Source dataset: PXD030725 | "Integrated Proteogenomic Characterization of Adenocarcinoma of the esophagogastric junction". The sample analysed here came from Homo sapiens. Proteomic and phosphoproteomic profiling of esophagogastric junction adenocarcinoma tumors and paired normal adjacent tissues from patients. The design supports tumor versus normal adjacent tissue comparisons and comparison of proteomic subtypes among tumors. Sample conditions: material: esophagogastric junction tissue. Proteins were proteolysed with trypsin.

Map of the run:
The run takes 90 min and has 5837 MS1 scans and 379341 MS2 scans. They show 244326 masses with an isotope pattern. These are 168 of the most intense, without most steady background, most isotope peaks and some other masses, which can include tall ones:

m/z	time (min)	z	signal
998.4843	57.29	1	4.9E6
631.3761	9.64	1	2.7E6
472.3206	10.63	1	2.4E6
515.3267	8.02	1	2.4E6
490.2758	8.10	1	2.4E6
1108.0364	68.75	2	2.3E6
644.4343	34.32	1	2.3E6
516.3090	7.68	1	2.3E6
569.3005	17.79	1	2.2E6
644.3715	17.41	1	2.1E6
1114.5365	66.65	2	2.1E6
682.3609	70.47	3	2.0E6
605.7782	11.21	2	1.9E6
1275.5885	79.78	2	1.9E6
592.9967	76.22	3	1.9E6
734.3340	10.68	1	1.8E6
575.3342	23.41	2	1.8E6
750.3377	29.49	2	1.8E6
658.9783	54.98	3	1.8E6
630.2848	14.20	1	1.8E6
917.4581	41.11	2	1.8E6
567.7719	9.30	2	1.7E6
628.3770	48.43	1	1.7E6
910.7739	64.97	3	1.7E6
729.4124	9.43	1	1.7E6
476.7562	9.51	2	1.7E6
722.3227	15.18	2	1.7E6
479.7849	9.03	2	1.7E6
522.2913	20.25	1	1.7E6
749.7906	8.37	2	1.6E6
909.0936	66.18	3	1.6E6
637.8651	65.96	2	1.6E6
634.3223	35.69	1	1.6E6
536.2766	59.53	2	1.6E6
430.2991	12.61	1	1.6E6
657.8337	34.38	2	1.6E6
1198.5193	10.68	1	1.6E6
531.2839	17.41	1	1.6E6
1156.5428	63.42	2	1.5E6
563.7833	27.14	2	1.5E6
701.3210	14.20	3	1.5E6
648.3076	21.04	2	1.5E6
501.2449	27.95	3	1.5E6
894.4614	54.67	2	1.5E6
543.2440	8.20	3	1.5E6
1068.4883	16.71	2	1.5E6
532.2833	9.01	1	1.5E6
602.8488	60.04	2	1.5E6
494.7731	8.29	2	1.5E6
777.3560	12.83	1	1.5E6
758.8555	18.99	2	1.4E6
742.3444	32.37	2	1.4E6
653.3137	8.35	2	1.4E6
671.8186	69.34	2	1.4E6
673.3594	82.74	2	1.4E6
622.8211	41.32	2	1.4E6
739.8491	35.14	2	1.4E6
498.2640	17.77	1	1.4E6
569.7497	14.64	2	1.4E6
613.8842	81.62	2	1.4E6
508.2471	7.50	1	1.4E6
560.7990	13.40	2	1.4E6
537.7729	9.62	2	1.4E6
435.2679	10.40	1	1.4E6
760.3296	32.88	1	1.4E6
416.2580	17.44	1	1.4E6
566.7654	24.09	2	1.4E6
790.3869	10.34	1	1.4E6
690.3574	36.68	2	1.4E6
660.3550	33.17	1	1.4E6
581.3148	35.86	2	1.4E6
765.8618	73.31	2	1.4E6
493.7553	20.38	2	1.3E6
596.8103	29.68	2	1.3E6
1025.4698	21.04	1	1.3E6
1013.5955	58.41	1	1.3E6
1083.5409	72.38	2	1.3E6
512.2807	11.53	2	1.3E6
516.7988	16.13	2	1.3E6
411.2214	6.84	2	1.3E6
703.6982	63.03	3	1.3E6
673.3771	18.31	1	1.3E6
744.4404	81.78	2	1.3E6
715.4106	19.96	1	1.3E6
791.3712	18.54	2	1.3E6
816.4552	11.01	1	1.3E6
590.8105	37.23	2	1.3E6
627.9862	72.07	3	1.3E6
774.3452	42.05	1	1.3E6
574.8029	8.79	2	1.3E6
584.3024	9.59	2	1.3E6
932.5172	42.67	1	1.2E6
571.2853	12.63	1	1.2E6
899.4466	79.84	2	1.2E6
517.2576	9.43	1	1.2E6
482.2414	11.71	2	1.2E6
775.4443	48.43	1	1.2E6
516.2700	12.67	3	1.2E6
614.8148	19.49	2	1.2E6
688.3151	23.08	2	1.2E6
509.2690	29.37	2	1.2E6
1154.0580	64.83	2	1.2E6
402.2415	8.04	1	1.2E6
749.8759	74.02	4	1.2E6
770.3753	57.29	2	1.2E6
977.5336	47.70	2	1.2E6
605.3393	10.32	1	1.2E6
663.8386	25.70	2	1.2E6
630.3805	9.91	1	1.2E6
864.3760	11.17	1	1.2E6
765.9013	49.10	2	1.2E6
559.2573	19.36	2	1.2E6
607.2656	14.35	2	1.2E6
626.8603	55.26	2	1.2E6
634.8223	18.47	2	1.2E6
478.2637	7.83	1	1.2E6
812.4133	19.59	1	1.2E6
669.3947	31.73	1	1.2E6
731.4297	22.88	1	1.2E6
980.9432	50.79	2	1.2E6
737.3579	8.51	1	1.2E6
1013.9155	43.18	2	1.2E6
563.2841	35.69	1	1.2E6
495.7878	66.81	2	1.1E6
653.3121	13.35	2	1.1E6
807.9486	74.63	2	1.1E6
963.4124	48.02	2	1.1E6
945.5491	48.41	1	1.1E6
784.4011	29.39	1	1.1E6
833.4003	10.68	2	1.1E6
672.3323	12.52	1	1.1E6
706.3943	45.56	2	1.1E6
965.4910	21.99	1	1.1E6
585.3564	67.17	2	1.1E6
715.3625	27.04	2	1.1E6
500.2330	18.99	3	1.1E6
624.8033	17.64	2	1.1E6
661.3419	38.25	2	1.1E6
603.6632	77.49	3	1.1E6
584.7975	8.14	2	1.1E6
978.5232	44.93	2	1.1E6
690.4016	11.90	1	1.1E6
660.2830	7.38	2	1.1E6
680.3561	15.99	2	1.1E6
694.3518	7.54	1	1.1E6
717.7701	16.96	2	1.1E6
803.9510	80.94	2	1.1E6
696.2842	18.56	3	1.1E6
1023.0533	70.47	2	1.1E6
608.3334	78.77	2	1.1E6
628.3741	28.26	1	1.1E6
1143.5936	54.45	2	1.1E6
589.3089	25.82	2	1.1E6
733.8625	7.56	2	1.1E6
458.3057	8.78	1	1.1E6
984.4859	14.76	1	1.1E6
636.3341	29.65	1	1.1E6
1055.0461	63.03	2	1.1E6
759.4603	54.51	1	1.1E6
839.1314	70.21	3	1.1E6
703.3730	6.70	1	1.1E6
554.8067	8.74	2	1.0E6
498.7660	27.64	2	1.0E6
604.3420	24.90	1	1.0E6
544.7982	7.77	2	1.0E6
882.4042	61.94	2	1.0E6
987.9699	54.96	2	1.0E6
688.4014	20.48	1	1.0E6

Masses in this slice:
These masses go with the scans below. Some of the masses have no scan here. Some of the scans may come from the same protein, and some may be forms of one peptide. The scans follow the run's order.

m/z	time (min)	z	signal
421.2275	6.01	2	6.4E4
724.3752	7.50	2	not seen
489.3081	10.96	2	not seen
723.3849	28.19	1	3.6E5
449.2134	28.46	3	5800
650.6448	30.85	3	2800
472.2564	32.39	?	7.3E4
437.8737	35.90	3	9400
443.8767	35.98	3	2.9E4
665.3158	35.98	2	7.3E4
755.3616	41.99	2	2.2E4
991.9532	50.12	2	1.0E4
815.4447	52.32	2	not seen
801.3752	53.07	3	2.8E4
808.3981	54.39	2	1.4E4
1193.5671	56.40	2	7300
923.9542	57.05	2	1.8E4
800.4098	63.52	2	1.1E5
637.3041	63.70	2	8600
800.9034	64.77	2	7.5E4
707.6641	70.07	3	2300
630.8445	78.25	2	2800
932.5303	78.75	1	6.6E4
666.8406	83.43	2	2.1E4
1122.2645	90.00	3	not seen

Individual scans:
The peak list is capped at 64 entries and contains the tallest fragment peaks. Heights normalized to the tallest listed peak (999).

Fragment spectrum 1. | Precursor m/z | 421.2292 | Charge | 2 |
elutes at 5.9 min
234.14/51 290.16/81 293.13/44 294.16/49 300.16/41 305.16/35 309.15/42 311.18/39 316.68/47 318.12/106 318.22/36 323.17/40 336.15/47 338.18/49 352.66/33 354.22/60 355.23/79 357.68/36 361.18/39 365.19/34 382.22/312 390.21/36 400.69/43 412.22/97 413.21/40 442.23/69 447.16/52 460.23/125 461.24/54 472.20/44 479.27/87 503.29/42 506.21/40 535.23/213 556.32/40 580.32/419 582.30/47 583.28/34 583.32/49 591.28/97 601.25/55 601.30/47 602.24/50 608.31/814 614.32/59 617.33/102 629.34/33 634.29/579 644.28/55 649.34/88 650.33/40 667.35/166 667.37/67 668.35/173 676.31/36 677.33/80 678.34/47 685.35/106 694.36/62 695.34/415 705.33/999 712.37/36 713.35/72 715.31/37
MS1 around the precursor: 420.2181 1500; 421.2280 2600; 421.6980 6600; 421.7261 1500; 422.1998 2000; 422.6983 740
Call: RPGAPESK, 0.99
From: HLA class II histocompatibility antigen gamma chain (CD74, P04233)
Marked peaks:
608.31  b6
580.32  a6
695.34  b7
382.22  b4
667.35  a7
460.23  y4
685.35  y7
412.22  parent-H2O++
591.28  b6-NH3
479.27  b5
677.33  b7-H2O
442.23  y4-H2O
354.22  a4
234.14  y2
294.16  b3-NH3
323.17  internal PGAP
311.18  b3
365.19  b4-NH3

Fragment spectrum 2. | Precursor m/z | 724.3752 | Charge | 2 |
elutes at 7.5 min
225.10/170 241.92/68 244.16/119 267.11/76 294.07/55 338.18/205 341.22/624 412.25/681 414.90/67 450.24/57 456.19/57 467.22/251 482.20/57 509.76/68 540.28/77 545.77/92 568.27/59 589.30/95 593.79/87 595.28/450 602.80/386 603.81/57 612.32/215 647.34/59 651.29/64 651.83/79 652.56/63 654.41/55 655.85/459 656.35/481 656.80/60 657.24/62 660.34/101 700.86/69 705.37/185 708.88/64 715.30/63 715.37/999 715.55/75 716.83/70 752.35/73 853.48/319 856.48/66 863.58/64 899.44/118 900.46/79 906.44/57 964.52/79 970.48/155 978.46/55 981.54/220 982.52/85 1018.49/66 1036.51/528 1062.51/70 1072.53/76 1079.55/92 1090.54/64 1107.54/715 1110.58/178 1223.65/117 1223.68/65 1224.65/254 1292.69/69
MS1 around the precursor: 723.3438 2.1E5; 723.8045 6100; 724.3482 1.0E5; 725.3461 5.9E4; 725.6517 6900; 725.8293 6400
Call: HSLEQKPTDAPPK, 0.99
From: HLA class II histocompatibility antigen gamma chain (CD74, P04233)
Marked peaks:
715.37  parent-H2O++
1107.54  b10
412.25  y4
341.22  y3
1036.51  b9
656.35  y12++ isotope
655.85  y12++
595.28  b5
602.80  b11++
853.48  y8
467.22  b4
981.54  y9
612.32  y11++
338.18  b3
705.37  b6-H2O
1110.58  y10
225.10  b2
244.16  y2
1223.65  y11
545.77  b10-NH3++
1079.55  a10
593.79  b11-H2O++
964.52  y9-NH3
1292.69  y12-H2O
509.76  b9-H2O++
1018.49  b9-H2O
647.34  y12-NH3++
603.81  y11-NH3++

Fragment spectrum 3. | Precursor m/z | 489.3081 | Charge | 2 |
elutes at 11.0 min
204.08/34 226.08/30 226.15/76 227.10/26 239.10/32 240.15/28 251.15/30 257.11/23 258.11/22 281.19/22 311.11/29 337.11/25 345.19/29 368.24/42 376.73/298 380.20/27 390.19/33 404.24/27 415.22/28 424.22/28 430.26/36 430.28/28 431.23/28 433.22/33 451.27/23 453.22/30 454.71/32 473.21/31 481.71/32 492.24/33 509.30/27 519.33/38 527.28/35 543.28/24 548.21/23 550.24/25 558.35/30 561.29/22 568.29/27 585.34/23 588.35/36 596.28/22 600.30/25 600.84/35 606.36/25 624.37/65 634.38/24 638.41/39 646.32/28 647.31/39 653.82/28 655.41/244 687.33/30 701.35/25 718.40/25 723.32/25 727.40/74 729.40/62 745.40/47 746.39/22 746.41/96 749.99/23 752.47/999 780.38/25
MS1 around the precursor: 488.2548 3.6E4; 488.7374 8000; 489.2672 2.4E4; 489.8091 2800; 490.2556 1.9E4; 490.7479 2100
Call: PKPPKPVSK, 0.90
From: HLA class II histocompatibility antigen gamma chain (CD74, P04233)
Marked peaks:
752.47  y7
376.73  y7++
655.41  y6
226.15  b2
519.33  internal PPKPV
430.26  y4
558.35  y5

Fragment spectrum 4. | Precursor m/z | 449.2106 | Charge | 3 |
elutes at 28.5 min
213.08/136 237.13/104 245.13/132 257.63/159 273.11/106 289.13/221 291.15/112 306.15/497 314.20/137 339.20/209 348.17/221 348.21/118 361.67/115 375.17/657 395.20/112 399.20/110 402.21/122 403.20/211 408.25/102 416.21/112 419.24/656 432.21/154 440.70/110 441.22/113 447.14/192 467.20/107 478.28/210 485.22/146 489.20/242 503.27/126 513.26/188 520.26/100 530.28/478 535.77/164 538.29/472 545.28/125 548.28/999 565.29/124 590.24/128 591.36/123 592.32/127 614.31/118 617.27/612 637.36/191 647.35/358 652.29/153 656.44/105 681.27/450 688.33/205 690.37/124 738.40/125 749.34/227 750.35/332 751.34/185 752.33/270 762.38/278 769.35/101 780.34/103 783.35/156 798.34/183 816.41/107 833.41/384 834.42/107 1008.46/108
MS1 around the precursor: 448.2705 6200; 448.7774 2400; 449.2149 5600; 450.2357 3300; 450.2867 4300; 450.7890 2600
Call: EM[Oxidation]VHADVELMR, 0.99
From: GDP-mannose 4,6 dehydratase (GMDS, O60547)
Marked peaks:
548.28  y4
419.24  y3
530.28  y4-H2O
681.27  b6-H2O
833.41  y7
647.35  y5
762.38  y6
289.13  y2-NH3
798.34  b7
213.08  b2-CH4SO
402.21  y3-NH3

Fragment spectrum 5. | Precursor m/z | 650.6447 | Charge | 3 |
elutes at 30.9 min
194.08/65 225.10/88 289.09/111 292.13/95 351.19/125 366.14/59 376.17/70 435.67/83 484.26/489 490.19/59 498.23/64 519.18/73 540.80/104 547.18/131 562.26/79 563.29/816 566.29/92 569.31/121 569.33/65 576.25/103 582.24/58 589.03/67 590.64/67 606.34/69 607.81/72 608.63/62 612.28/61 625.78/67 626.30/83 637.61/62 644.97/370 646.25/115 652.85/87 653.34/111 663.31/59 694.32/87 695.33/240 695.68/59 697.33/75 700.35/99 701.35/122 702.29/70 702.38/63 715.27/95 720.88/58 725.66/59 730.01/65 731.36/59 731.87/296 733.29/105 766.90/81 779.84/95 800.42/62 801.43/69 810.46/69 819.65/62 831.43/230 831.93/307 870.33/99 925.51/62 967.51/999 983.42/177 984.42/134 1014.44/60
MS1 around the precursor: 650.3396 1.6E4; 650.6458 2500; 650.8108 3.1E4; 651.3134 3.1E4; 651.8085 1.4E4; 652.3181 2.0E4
Call: C[Carbamidomethyl]QEEVSHIPAVHPGSFR, 0.99
From: HLA class II histocompatibility antigen gamma chain (CD74, P04233)
Marked peaks:
967.51  y9
563.29  y5
484.26  y9++
644.97  parent-NH3+++
831.93  y15++ isotope
831.43  y15++
983.42  b8
547.18  b4
646.25  b5
289.09  b2
733.29  b6
540.80  y10++
576.25  b10++
700.35  y6
870.33  b7
292.13  internal GSF
715.27  b6-H2O
225.10  internal SH
694.32  b12++
652.85  y12++
435.67  b7++
766.90  y14++
519.18  a4
625.78  b11++
702.38  y13++

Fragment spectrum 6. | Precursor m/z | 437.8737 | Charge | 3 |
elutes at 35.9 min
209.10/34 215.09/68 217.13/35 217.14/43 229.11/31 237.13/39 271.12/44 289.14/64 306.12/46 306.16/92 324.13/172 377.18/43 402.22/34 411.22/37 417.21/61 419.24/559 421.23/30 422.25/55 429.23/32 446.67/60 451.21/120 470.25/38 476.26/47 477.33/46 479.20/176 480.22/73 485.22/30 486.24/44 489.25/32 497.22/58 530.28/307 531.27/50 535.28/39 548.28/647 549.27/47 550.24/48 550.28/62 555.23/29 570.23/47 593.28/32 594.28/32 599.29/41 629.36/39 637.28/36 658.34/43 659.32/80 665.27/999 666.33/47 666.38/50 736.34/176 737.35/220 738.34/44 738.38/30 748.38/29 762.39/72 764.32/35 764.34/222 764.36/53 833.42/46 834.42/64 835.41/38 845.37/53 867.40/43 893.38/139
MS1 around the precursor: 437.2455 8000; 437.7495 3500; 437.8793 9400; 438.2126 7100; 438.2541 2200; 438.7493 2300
Relative to scan 4, this peptide measures about 34.01 Da lighter. The peaks in common include scan 4's y3, y4, y6 and y7. Moved by the same mass: scan 4's b7 to 764.34.
Call: [Glu->pyro-Glu]-EMVHADVELMR, 0.75
From: GDP-mannose 4,6 dehydratase (GMDS, O60547), if the peptide is right
Marked peaks:
665.27  b6
548.28  y4
419.24  y3
530.28  y4-H2O
764.34  b7
479.20  b4
736.34  a7
893.38  b8
451.21  a4
306.16  y2
762.39  y6
215.09  a2
289.14  y2-NH3
417.21  y7++
550.24  b5
833.42  y7
237.13  internal VH
535.28  y9++
637.28  a6
209.10  internal HA
402.22  y3-NH3

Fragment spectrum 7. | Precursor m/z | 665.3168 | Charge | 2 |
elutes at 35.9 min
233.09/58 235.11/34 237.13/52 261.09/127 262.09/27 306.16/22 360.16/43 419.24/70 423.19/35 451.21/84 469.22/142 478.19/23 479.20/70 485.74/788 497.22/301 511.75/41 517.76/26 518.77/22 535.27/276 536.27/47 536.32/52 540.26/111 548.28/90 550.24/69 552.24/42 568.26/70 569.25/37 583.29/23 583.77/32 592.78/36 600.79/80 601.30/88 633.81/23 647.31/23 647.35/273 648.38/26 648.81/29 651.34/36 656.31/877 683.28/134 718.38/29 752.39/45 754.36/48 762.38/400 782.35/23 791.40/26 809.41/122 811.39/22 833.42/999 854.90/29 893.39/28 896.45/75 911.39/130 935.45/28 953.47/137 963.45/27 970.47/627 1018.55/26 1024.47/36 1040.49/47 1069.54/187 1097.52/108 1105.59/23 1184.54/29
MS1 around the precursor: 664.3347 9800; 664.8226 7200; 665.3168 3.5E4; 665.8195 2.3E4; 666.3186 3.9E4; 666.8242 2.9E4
Against scan 4, the neutral mass is about 15.99 Da lighter. Recurring here: scan 4's y3, y4, y5, y6 and y7. Moved by the same mass: that scan's b7 to 782.35.
Call: EMVHADVELMR, 0.99
From: GDP-mannose 4,6 dehydratase (GMDS, O60547)
Marked peaks:
833.42  y7
656.31  parent-H2O++
485.74  y8++
970.47  y8
762.38  y6
497.22  b4
535.27  y9++
647.35  y5
1069.54  y9
469.22  a4
683.28  b6
911.39  b8
261.09  b2
540.26  a5
548.28  y4
601.30  y10++ isotope
600.79  y10++
419.24  y3
479.20  b4-H2O
568.26  b5
550.24  b5-H2O
233.09  a2
754.36  a7
360.16  b3
569.25  b10-H2O++
1024.47  b9
893.39  b8-H2O
782.35  b7
306.16  y2

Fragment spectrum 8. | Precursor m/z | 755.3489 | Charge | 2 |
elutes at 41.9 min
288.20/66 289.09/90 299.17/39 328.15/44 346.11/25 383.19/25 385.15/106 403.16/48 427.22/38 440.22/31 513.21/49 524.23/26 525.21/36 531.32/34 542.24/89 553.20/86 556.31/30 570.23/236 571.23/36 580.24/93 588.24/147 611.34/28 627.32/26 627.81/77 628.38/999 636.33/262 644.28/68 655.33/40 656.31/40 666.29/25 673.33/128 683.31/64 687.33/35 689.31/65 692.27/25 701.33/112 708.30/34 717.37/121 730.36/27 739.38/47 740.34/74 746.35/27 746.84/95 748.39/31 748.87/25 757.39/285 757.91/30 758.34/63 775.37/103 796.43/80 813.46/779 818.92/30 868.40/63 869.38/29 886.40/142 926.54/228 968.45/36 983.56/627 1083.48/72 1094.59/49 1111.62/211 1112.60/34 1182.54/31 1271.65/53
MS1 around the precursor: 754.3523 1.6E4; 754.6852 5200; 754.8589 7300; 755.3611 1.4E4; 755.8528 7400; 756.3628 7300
Call: PTEVDFLQGDC[Carbamidomethyl]TK, 0.85
From: GDP-mannose 4,6 dehydratase (GMDS, O60547)
Marked peaks:
746.84  parent-NH3++
580.24  y5
542.24  b5
1083.48  y9
689.31  b6
328.15  b3
656.31  y11++
427.22  b4
968.45  y8
708.30  y6
1182.54  y10
746.35  parent-H2O++
524.23  b5-H2O

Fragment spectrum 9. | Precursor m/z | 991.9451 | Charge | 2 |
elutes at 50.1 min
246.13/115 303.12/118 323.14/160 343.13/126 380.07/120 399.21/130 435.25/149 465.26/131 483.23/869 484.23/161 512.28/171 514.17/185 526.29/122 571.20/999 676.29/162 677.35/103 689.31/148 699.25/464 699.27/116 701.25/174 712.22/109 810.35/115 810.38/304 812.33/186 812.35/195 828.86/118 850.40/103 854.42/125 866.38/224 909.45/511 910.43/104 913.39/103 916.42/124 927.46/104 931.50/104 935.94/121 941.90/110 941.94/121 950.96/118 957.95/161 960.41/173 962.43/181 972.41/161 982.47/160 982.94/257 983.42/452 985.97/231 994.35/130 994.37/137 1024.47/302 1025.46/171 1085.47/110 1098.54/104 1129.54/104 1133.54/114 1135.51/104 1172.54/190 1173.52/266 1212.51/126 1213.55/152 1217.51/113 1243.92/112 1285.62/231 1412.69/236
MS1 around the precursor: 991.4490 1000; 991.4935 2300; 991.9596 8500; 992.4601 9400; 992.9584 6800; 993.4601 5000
Call: YYRPTEVDFLQGDC[Trioxidation]TK, 0.80
From: GDP-mannose 4,6 dehydratase (GMDS, O60547), if the peptide is right
Marked peaks:
571.20  y5
483.23  b3
909.45  b7
699.25  y6
983.42  parent-NH3++
810.38  b6
1024.47  b8
1173.52  y10
982.94  parent-H2O++
1412.69  b11
812.35  y7
514.17  y4
689.31  internal PTEVDF
910.43  y15++

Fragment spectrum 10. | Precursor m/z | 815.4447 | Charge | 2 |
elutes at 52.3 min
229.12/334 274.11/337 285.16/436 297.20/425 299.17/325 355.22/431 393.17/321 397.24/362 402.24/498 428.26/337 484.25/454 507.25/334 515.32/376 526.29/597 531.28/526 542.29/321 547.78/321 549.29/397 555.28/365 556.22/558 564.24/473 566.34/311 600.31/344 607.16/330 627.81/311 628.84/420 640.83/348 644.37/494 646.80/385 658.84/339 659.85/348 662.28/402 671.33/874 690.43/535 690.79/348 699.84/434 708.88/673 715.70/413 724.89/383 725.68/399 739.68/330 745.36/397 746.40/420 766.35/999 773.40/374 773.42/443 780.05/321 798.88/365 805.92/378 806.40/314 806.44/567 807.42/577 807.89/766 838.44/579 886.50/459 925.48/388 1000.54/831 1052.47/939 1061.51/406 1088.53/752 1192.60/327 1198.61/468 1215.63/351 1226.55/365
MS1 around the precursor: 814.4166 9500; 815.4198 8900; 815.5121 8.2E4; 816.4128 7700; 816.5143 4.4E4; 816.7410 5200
Call: LTVTSQNLQ[Deamidated]LENLR, 0.98
From: HLA class II histocompatibility antigen gamma chain (CD74, P04233)
Marked peaks:
1000.54  y8
806.44  parent-H2O++
531.28  y4
402.24  y3
644.37  y5
1198.61  y10-NH3
886.50  y7
773.42  y6
397.24  b4-H2O
1215.63  y10
658.84  y11++

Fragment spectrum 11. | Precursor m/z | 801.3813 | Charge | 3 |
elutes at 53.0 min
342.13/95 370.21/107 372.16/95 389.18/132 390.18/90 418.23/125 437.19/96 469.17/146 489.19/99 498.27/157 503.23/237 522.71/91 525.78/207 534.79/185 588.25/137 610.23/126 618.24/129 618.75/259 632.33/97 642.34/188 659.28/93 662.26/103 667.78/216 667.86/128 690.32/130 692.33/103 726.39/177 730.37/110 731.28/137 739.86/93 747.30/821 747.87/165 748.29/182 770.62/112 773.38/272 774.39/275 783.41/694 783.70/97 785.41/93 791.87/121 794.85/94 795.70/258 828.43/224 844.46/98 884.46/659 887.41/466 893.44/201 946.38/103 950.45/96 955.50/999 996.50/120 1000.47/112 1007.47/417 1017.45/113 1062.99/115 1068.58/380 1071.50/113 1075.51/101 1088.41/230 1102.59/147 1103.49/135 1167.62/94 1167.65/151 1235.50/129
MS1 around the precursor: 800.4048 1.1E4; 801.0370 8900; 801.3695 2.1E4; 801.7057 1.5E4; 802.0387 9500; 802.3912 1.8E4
Call: M[Oxidation]LQNDEPEDFVIATGEVHSVR, 0.99
From: GDP-mannose 4,6 dehydratase (GMDS, O60547)
Marked peaks:
955.50  y9
747.30  b6
783.41  y7
884.46  y8
1007.47  y18++
1068.58  y10
795.70  parent-NH3+++
503.23  b4
1088.41  b9
828.43  y15++
525.78  y10-H2O++
534.79  y10++
726.39  y6
498.27  y4
1167.65  y11
389.18  b3
618.24  b5
1235.50  b10
1062.99  y19-NH3++
1071.50  y19++
489.19  internal PEDF
950.45  y17++
372.16  b3-NH3
342.13  internal DEP

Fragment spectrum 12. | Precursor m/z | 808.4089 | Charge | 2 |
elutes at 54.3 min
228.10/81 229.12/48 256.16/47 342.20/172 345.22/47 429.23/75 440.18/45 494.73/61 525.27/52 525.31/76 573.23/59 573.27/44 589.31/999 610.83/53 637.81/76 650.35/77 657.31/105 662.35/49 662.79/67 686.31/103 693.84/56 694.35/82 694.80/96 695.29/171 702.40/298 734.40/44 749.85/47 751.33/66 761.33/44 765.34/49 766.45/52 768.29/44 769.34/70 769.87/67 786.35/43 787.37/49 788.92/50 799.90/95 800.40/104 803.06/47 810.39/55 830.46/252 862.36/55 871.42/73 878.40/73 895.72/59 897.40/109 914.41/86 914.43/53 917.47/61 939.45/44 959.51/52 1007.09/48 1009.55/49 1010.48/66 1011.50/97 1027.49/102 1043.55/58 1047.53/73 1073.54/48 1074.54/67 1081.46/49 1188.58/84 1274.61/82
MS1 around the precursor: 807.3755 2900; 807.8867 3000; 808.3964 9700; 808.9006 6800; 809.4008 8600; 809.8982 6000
Call: DLISNNEQLPM[Oxidation]LGR, 0.99
From: HLA class II histocompatibility antigen gamma chain (CD74, P04233)
Marked peaks:
589.31  y5
702.40  y6
830.46  y7
342.20  b3
897.40  b8-NH3
657.31  b6
800.40  parent-NH3++ isotope
1027.49  b9
799.90  parent-NH3++
694.35  y12++
1274.61  y11
637.81  y11++
429.23  b4
769.34  b7-NH3
1010.48  b9-NH3
914.43  b8
525.27  b5-H2O
766.45  y7-CH4SO
959.51  y8
662.35  y12-CH4SO++
229.12  b2
1073.54  y9
786.35  b7

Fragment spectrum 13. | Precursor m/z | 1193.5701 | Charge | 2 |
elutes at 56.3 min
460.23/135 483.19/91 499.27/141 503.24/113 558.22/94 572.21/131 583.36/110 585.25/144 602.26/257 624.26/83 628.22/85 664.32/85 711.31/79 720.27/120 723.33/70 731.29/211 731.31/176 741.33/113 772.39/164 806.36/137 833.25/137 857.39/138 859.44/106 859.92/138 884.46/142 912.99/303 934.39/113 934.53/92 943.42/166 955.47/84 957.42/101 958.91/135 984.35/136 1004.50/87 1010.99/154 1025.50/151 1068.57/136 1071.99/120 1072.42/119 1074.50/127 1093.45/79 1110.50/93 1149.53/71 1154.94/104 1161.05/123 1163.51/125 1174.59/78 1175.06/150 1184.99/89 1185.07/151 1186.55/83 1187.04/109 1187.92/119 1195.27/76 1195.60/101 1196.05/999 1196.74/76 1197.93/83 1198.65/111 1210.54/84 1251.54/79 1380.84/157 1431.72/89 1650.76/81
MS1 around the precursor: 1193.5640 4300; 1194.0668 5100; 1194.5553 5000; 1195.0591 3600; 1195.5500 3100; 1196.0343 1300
Against scan 11, this peptide measures about 16.00 Da lighter. Recurring here: that scan's y8 and y10. Moved by the same mass: that scan's b5 to 602.26, b6 to 731.31, b9 to 1072.42.
Call: MLQNDEPEDFVIATGEVHSVR, 0.75
From: GDP-mannose 4,6 dehydratase (GMDS, O60547), if the peptide is right
Marked peaks:
602.26  b5
731.31  b6
1185.07  parent-NH3++
884.46  y8
1068.57  y10
1072.42  b9
957.42  b8

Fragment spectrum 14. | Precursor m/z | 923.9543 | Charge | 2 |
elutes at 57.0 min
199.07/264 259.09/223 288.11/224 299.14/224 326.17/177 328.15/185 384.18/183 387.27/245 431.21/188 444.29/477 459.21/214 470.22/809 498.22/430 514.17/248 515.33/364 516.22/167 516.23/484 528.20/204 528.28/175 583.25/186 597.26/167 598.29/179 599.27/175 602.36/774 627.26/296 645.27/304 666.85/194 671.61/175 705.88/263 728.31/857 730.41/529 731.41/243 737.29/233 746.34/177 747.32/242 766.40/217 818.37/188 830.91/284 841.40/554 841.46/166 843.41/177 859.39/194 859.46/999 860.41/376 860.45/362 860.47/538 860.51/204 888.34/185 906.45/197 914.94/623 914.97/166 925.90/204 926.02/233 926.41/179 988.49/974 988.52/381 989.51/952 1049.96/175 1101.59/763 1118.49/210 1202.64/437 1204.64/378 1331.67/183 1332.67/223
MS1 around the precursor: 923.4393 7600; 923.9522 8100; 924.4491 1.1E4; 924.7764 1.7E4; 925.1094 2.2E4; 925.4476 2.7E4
Call: GEESLETLEEQSAGVIR, 0.99
From: Nesprin-3 (SYNE3, Q6ZMZ3)
Marked peaks:
859.46  y8
988.49  y9
728.31  b7-H2O
602.36  y6
1101.59  y10
914.94  parent-H2O++
841.40  b8-H2O
730.41  y7
516.23  b5
444.29  y4
1202.64  y11
498.22  b5-H2O
515.33  y5
645.27  b6
627.26  b6-H2O
830.91  y15++
387.27  y3
259.09  internal EE
1332.67  y12 isotope
766.40  y14++
459.21  internal EESL
859.39  b8
431.21  internal SLET
1331.67  y12
841.46  y8-H2O

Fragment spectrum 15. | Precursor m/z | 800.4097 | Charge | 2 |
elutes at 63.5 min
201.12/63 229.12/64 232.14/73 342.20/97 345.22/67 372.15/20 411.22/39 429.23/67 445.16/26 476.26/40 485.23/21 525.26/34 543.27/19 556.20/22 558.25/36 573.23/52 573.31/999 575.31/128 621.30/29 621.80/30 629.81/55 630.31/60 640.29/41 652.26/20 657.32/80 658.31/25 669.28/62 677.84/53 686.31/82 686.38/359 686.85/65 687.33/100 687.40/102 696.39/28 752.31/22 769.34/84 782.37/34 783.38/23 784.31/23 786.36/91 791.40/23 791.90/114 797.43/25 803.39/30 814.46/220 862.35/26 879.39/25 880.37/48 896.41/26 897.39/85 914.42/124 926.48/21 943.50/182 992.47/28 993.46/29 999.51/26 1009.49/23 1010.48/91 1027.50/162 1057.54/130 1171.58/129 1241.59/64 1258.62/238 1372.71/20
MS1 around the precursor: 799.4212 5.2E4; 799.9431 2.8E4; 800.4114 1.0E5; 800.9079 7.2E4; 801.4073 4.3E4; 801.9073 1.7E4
Compared with scan 12, the neutral mass is about 16.00 Da lighter. Shared peaks include scan 12's b2, b3, b4, b6, b7, b8 and b9. Shifted by that mass: scan 12's y5 to 573.31, y7 to 814.46, y8 to 943.50, y9 to 1057.54, y11 to 1258.62.
Call: DLISNNEQLPMLGR, 0.99
From: HLA class II histocompatibility antigen gamma chain (CD74, P04233)
Marked peaks:
573.31  y5
1258.62  y11
814.46  y7
943.50  y8
1027.50  b9
1057.54  y9
1171.58  y10
914.42  b8
791.90  parent-NH3++
342.20  b3
786.36  b7
1010.48  b9-NH3
897.39  b8-NH3
769.34  b7-NH3
657.32  b6
232.14  y2
429.23  b4
345.22  y3
229.12  b2
1241.59  y11-NH3
201.12  a2
630.31  y11++ isotope
629.81  y11++
677.84  y12-NH3++
640.29  b6-NH3
476.26  y4
411.22  b4-H2O
525.26  b5-H2O
621.80  y11-NH3++ isotope
621.30  y11-NH3++
445.16  internal SNNE
999.51  a9
896.41  b8-H2O
797.43  y7-NH3
791.40  parent-H2O++
1009.49  b9-H2O
485.23  internal NEQL
926.48  y8-NH3
372.15  internal NEQ
543.27  b5

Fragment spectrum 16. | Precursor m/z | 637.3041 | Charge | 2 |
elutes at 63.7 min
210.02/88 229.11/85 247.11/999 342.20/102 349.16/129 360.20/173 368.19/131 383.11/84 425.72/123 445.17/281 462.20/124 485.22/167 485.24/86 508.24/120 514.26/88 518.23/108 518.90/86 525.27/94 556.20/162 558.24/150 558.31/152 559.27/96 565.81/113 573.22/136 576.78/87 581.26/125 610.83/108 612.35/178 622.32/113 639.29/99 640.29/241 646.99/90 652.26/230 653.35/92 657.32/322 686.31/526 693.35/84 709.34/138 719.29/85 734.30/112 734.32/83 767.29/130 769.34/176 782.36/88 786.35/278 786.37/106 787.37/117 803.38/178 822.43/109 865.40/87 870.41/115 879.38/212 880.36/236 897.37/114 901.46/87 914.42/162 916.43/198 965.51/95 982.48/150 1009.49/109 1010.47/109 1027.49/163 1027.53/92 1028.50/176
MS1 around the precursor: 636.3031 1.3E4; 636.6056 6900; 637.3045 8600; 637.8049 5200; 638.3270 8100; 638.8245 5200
Relative to scan 15, this peptide measures about 326.21 Da lighter. The peaks in common include that scan's b3, b6, b8 and b9. Moved by the same mass: scan 15's y5 to 247.11 (y2 here).
Call: DLISNNEQLPM, 0.99
From: HLA class II histocompatibility antigen gamma chain (CD74, P04233)
Marked peaks:
247.11  y2
657.32  b6
445.17  internal SNNE
640.29  b6-NH3
1028.50  b9 isotope
769.34  b7-NH3
360.20  y3
1027.49  b9
914.42  b8
1009.49  b9-H2O
1010.47  b9-NH3
342.20  b3
525.27  b5-H2O

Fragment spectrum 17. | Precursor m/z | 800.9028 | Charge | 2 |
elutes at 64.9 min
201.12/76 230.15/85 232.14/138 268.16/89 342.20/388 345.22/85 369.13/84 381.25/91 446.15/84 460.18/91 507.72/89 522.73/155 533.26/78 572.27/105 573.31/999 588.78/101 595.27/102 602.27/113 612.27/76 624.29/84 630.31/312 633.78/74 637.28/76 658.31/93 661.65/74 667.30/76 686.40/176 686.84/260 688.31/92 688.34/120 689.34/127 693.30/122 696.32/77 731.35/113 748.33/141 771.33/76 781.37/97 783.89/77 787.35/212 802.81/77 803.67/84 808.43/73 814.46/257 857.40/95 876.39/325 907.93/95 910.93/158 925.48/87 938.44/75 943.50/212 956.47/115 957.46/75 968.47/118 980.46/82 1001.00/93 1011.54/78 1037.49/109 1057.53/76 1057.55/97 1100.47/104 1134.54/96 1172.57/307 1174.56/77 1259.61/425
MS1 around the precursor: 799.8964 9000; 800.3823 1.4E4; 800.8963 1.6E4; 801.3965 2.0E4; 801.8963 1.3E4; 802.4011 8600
Relative to scan 15, the neutral mass is about 0.99 Da heavier. Shared peaks include that scan's b3, y2, y3, y5, y7, y8 and y9. Moved by the same mass, divided by the ion's charge: scan 15's b6 to 658.31, b7 to 787.35, y10 to 1172.57, y11 to 1259.61, y11++ to 630.31.
Call: DLISN[Deamidated]NEQLPMLGR, 0.95 or DLISNN[Deamidated]EQLPMLGR, 0.05
Same sequence; the site is what is uncertain.
From: HLA class II histocompatibility antigen gamma chain (CD74, P04233)
Marked peaks (top candidate):
573.31  y5
1259.61  y11
342.20  b3
630.31  y11++
1172.57  y10
686.84  y12++
814.46  y7
943.50  y8
787.35  b7
686.40  y6
232.14  y2
1057.55  y9
658.31  b6
925.48  y8-H2O
345.22  y3
201.12  a2

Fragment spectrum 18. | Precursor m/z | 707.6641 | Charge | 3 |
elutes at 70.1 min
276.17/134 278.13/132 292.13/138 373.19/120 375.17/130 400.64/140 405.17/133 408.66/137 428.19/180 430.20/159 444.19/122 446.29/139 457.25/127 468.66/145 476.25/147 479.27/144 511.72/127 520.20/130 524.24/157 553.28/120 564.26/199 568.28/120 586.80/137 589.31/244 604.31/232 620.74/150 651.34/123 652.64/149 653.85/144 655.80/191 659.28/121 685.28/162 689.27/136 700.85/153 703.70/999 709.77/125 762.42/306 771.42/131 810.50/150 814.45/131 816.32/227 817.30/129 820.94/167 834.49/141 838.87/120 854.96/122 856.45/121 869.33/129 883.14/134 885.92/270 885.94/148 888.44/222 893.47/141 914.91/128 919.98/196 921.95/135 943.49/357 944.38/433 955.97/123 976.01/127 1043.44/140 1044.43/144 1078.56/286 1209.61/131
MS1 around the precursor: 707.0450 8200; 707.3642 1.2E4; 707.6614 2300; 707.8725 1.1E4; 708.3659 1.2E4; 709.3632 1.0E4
Call: EHEEYQAGVDEFQLWLK, 0.90
From: Nesprin-3 (SYNE3, Q6ZMZ3)
Marked peaks:
944.38  b8
1078.56  y8
589.31  y9++
816.32  b6
834.49  y6
1043.44  b9
408.66  b6++
869.33  b7-H2O
444.19  b7++

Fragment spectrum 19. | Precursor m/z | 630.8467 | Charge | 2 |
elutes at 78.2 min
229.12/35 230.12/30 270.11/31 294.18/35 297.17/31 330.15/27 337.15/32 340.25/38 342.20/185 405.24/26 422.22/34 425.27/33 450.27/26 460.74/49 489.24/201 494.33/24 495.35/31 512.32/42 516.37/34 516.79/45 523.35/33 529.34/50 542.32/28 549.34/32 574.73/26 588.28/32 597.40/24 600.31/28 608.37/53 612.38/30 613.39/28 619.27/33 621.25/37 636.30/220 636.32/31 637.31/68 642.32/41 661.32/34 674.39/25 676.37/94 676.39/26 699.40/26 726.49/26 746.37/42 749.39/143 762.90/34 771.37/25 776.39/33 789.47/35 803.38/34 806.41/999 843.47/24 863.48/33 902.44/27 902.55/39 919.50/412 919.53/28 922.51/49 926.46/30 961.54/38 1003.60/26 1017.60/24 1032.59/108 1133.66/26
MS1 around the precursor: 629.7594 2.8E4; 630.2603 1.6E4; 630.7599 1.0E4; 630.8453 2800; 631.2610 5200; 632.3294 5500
Call: DLLIGIFGQER, 0.99
From: Nesprin-3 (SYNE3, Q6ZMZ3)
Marked peaks:
806.41  y7
919.50  y8
636.30  y5
489.24  y4
342.20  b3
749.39  y6
1032.59  y9
516.79  y9++
512.32  b5
229.12  b2
619.27  y5-NH3

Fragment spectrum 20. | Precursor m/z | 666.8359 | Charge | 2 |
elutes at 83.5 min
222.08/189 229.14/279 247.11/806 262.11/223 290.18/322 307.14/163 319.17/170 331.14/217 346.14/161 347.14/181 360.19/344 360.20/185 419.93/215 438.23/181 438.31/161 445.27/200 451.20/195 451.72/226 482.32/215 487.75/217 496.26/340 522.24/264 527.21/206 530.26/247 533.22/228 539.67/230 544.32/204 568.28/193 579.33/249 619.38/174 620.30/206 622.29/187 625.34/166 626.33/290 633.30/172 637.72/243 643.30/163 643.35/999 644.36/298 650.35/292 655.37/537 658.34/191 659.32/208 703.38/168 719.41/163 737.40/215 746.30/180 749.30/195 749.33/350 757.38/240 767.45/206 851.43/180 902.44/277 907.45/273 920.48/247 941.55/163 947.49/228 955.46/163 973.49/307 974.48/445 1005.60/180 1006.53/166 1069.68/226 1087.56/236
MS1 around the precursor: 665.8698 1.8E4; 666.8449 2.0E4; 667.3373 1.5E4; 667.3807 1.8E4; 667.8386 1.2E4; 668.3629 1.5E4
Call: M[Oxidation]ATPLLMQALPM, 0.70
From: HLA class II histocompatibility antigen gamma chain (CD74, P04233), if the peptide is right
Marked peaks:
643.35  b6
247.11  y2
360.19  y3
973.49  b9
902.44  b8
530.26  b5
625.34  b6-H2O
955.46  b9-H2O

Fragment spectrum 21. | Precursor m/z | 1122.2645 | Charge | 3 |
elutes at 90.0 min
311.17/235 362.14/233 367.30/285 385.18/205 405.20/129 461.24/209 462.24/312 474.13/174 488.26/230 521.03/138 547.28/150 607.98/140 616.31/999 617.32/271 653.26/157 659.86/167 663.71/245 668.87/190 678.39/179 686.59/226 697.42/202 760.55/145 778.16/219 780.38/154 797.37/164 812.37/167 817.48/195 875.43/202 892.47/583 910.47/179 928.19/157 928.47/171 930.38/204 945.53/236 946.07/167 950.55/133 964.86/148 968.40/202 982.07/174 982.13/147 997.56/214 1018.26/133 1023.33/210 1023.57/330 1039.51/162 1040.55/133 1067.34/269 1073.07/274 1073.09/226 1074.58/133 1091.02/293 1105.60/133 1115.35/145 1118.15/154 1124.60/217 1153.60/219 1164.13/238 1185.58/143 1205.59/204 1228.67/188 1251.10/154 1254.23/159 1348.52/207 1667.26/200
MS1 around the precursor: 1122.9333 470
Call: GALYTGFSILVTLLLAGQATTAYFLYQQQGR, 0.60
From: HLA class II histocompatibility antigen gamma chain (CD74, P04233), if the peptide is right
Marked peaks:
616.31  y5
892.47  y7
1023.57  b10
488.26  y4
875.43  y7-NH3
910.47  b9
797.37  b8
1185.58  y9-NH3

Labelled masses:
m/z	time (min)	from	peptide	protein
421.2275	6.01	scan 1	RPGAPESK	CD74
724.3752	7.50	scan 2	HSLEQKPTDAPPK	CD74
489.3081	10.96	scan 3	PKPPKPVSK	CD74
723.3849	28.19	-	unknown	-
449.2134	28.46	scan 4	EM[Oxidation]VHADVELMR	GMDS
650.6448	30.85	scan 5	C[Carbamidomethyl]QEEVSHIPAVHPGSFR	CD74
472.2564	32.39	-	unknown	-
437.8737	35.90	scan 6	[Glu->pyro-Glu]-EMVHADVELMR (uncertain)	GMDS, if the peptide is right
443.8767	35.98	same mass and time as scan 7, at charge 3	EMVHADVELMR	GMDS
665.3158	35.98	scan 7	EMVHADVELMR	GMDS
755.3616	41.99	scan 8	PTEVDFLQGDC[Carbamidomethyl]TK	GMDS
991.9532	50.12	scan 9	YYRPTEVDFLQGDC[Trioxidation]TK (uncertain)	GMDS, if the peptide is right
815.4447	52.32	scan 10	LTVTSQNLQ[Deamidated]LENLR	CD74
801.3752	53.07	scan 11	M[Oxidation]LQNDEPEDFVIATGEVHSVR	GMDS
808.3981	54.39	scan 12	DLISNNEQLPM[Oxidation]LGR	CD74
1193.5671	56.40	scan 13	MLQNDEPEDFVIATGEVHSVR (uncertain)	GMDS, if the peptide is right
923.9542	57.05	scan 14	GEESLETLEEQSAGVIR	SYNE3
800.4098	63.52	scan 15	DLISNNEQLPMLGR	CD74
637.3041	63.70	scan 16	DLISNNEQLPM	CD74
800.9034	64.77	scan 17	DLISN[Deamidated]NEQLPMLGR (site uncertain)	CD74
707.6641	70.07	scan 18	EHEEYQAGVDEFQLWLK	SYNE3
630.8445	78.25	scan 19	DLLIGIFGQER	SYNE3
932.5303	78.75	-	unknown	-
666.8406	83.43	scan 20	M[Oxidation]ATPLLMQALPM (uncertain)	CD74, if the peptide is right
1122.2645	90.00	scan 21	GALYTGFSILVTLLLAGQATTAYFLYQQQGR (uncertain)	CD74, if the peptide is right

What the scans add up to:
- Scans 1, 2, 3, 5, 10, 12, 15, 16 and 17: 7 peptides of HLA class II histocompatibility antigen gamma chain (CD74, P04233). These scans cover residues 22-43, 81-94, 98-106, 196-208 and 213-229 of its 296 residues. Scans 20 and 21 may belong here too.
- Scans 4, 7, 8 and 11: 3 peptides of GDP-mannose 4,6 dehydratase (GMDS, O60547). These scans cover residues 262-282, 326-338 and 357-367 of its 372 residues. Scans 6, 9 and 13 may belong here too.
- Scans 14, 18 and 19: 3 peptides of Nesprin-3 (SYNE3, Q6ZMZ3). These scans cover residues 221-237, 272-288 and 504-514 of its 975 residues.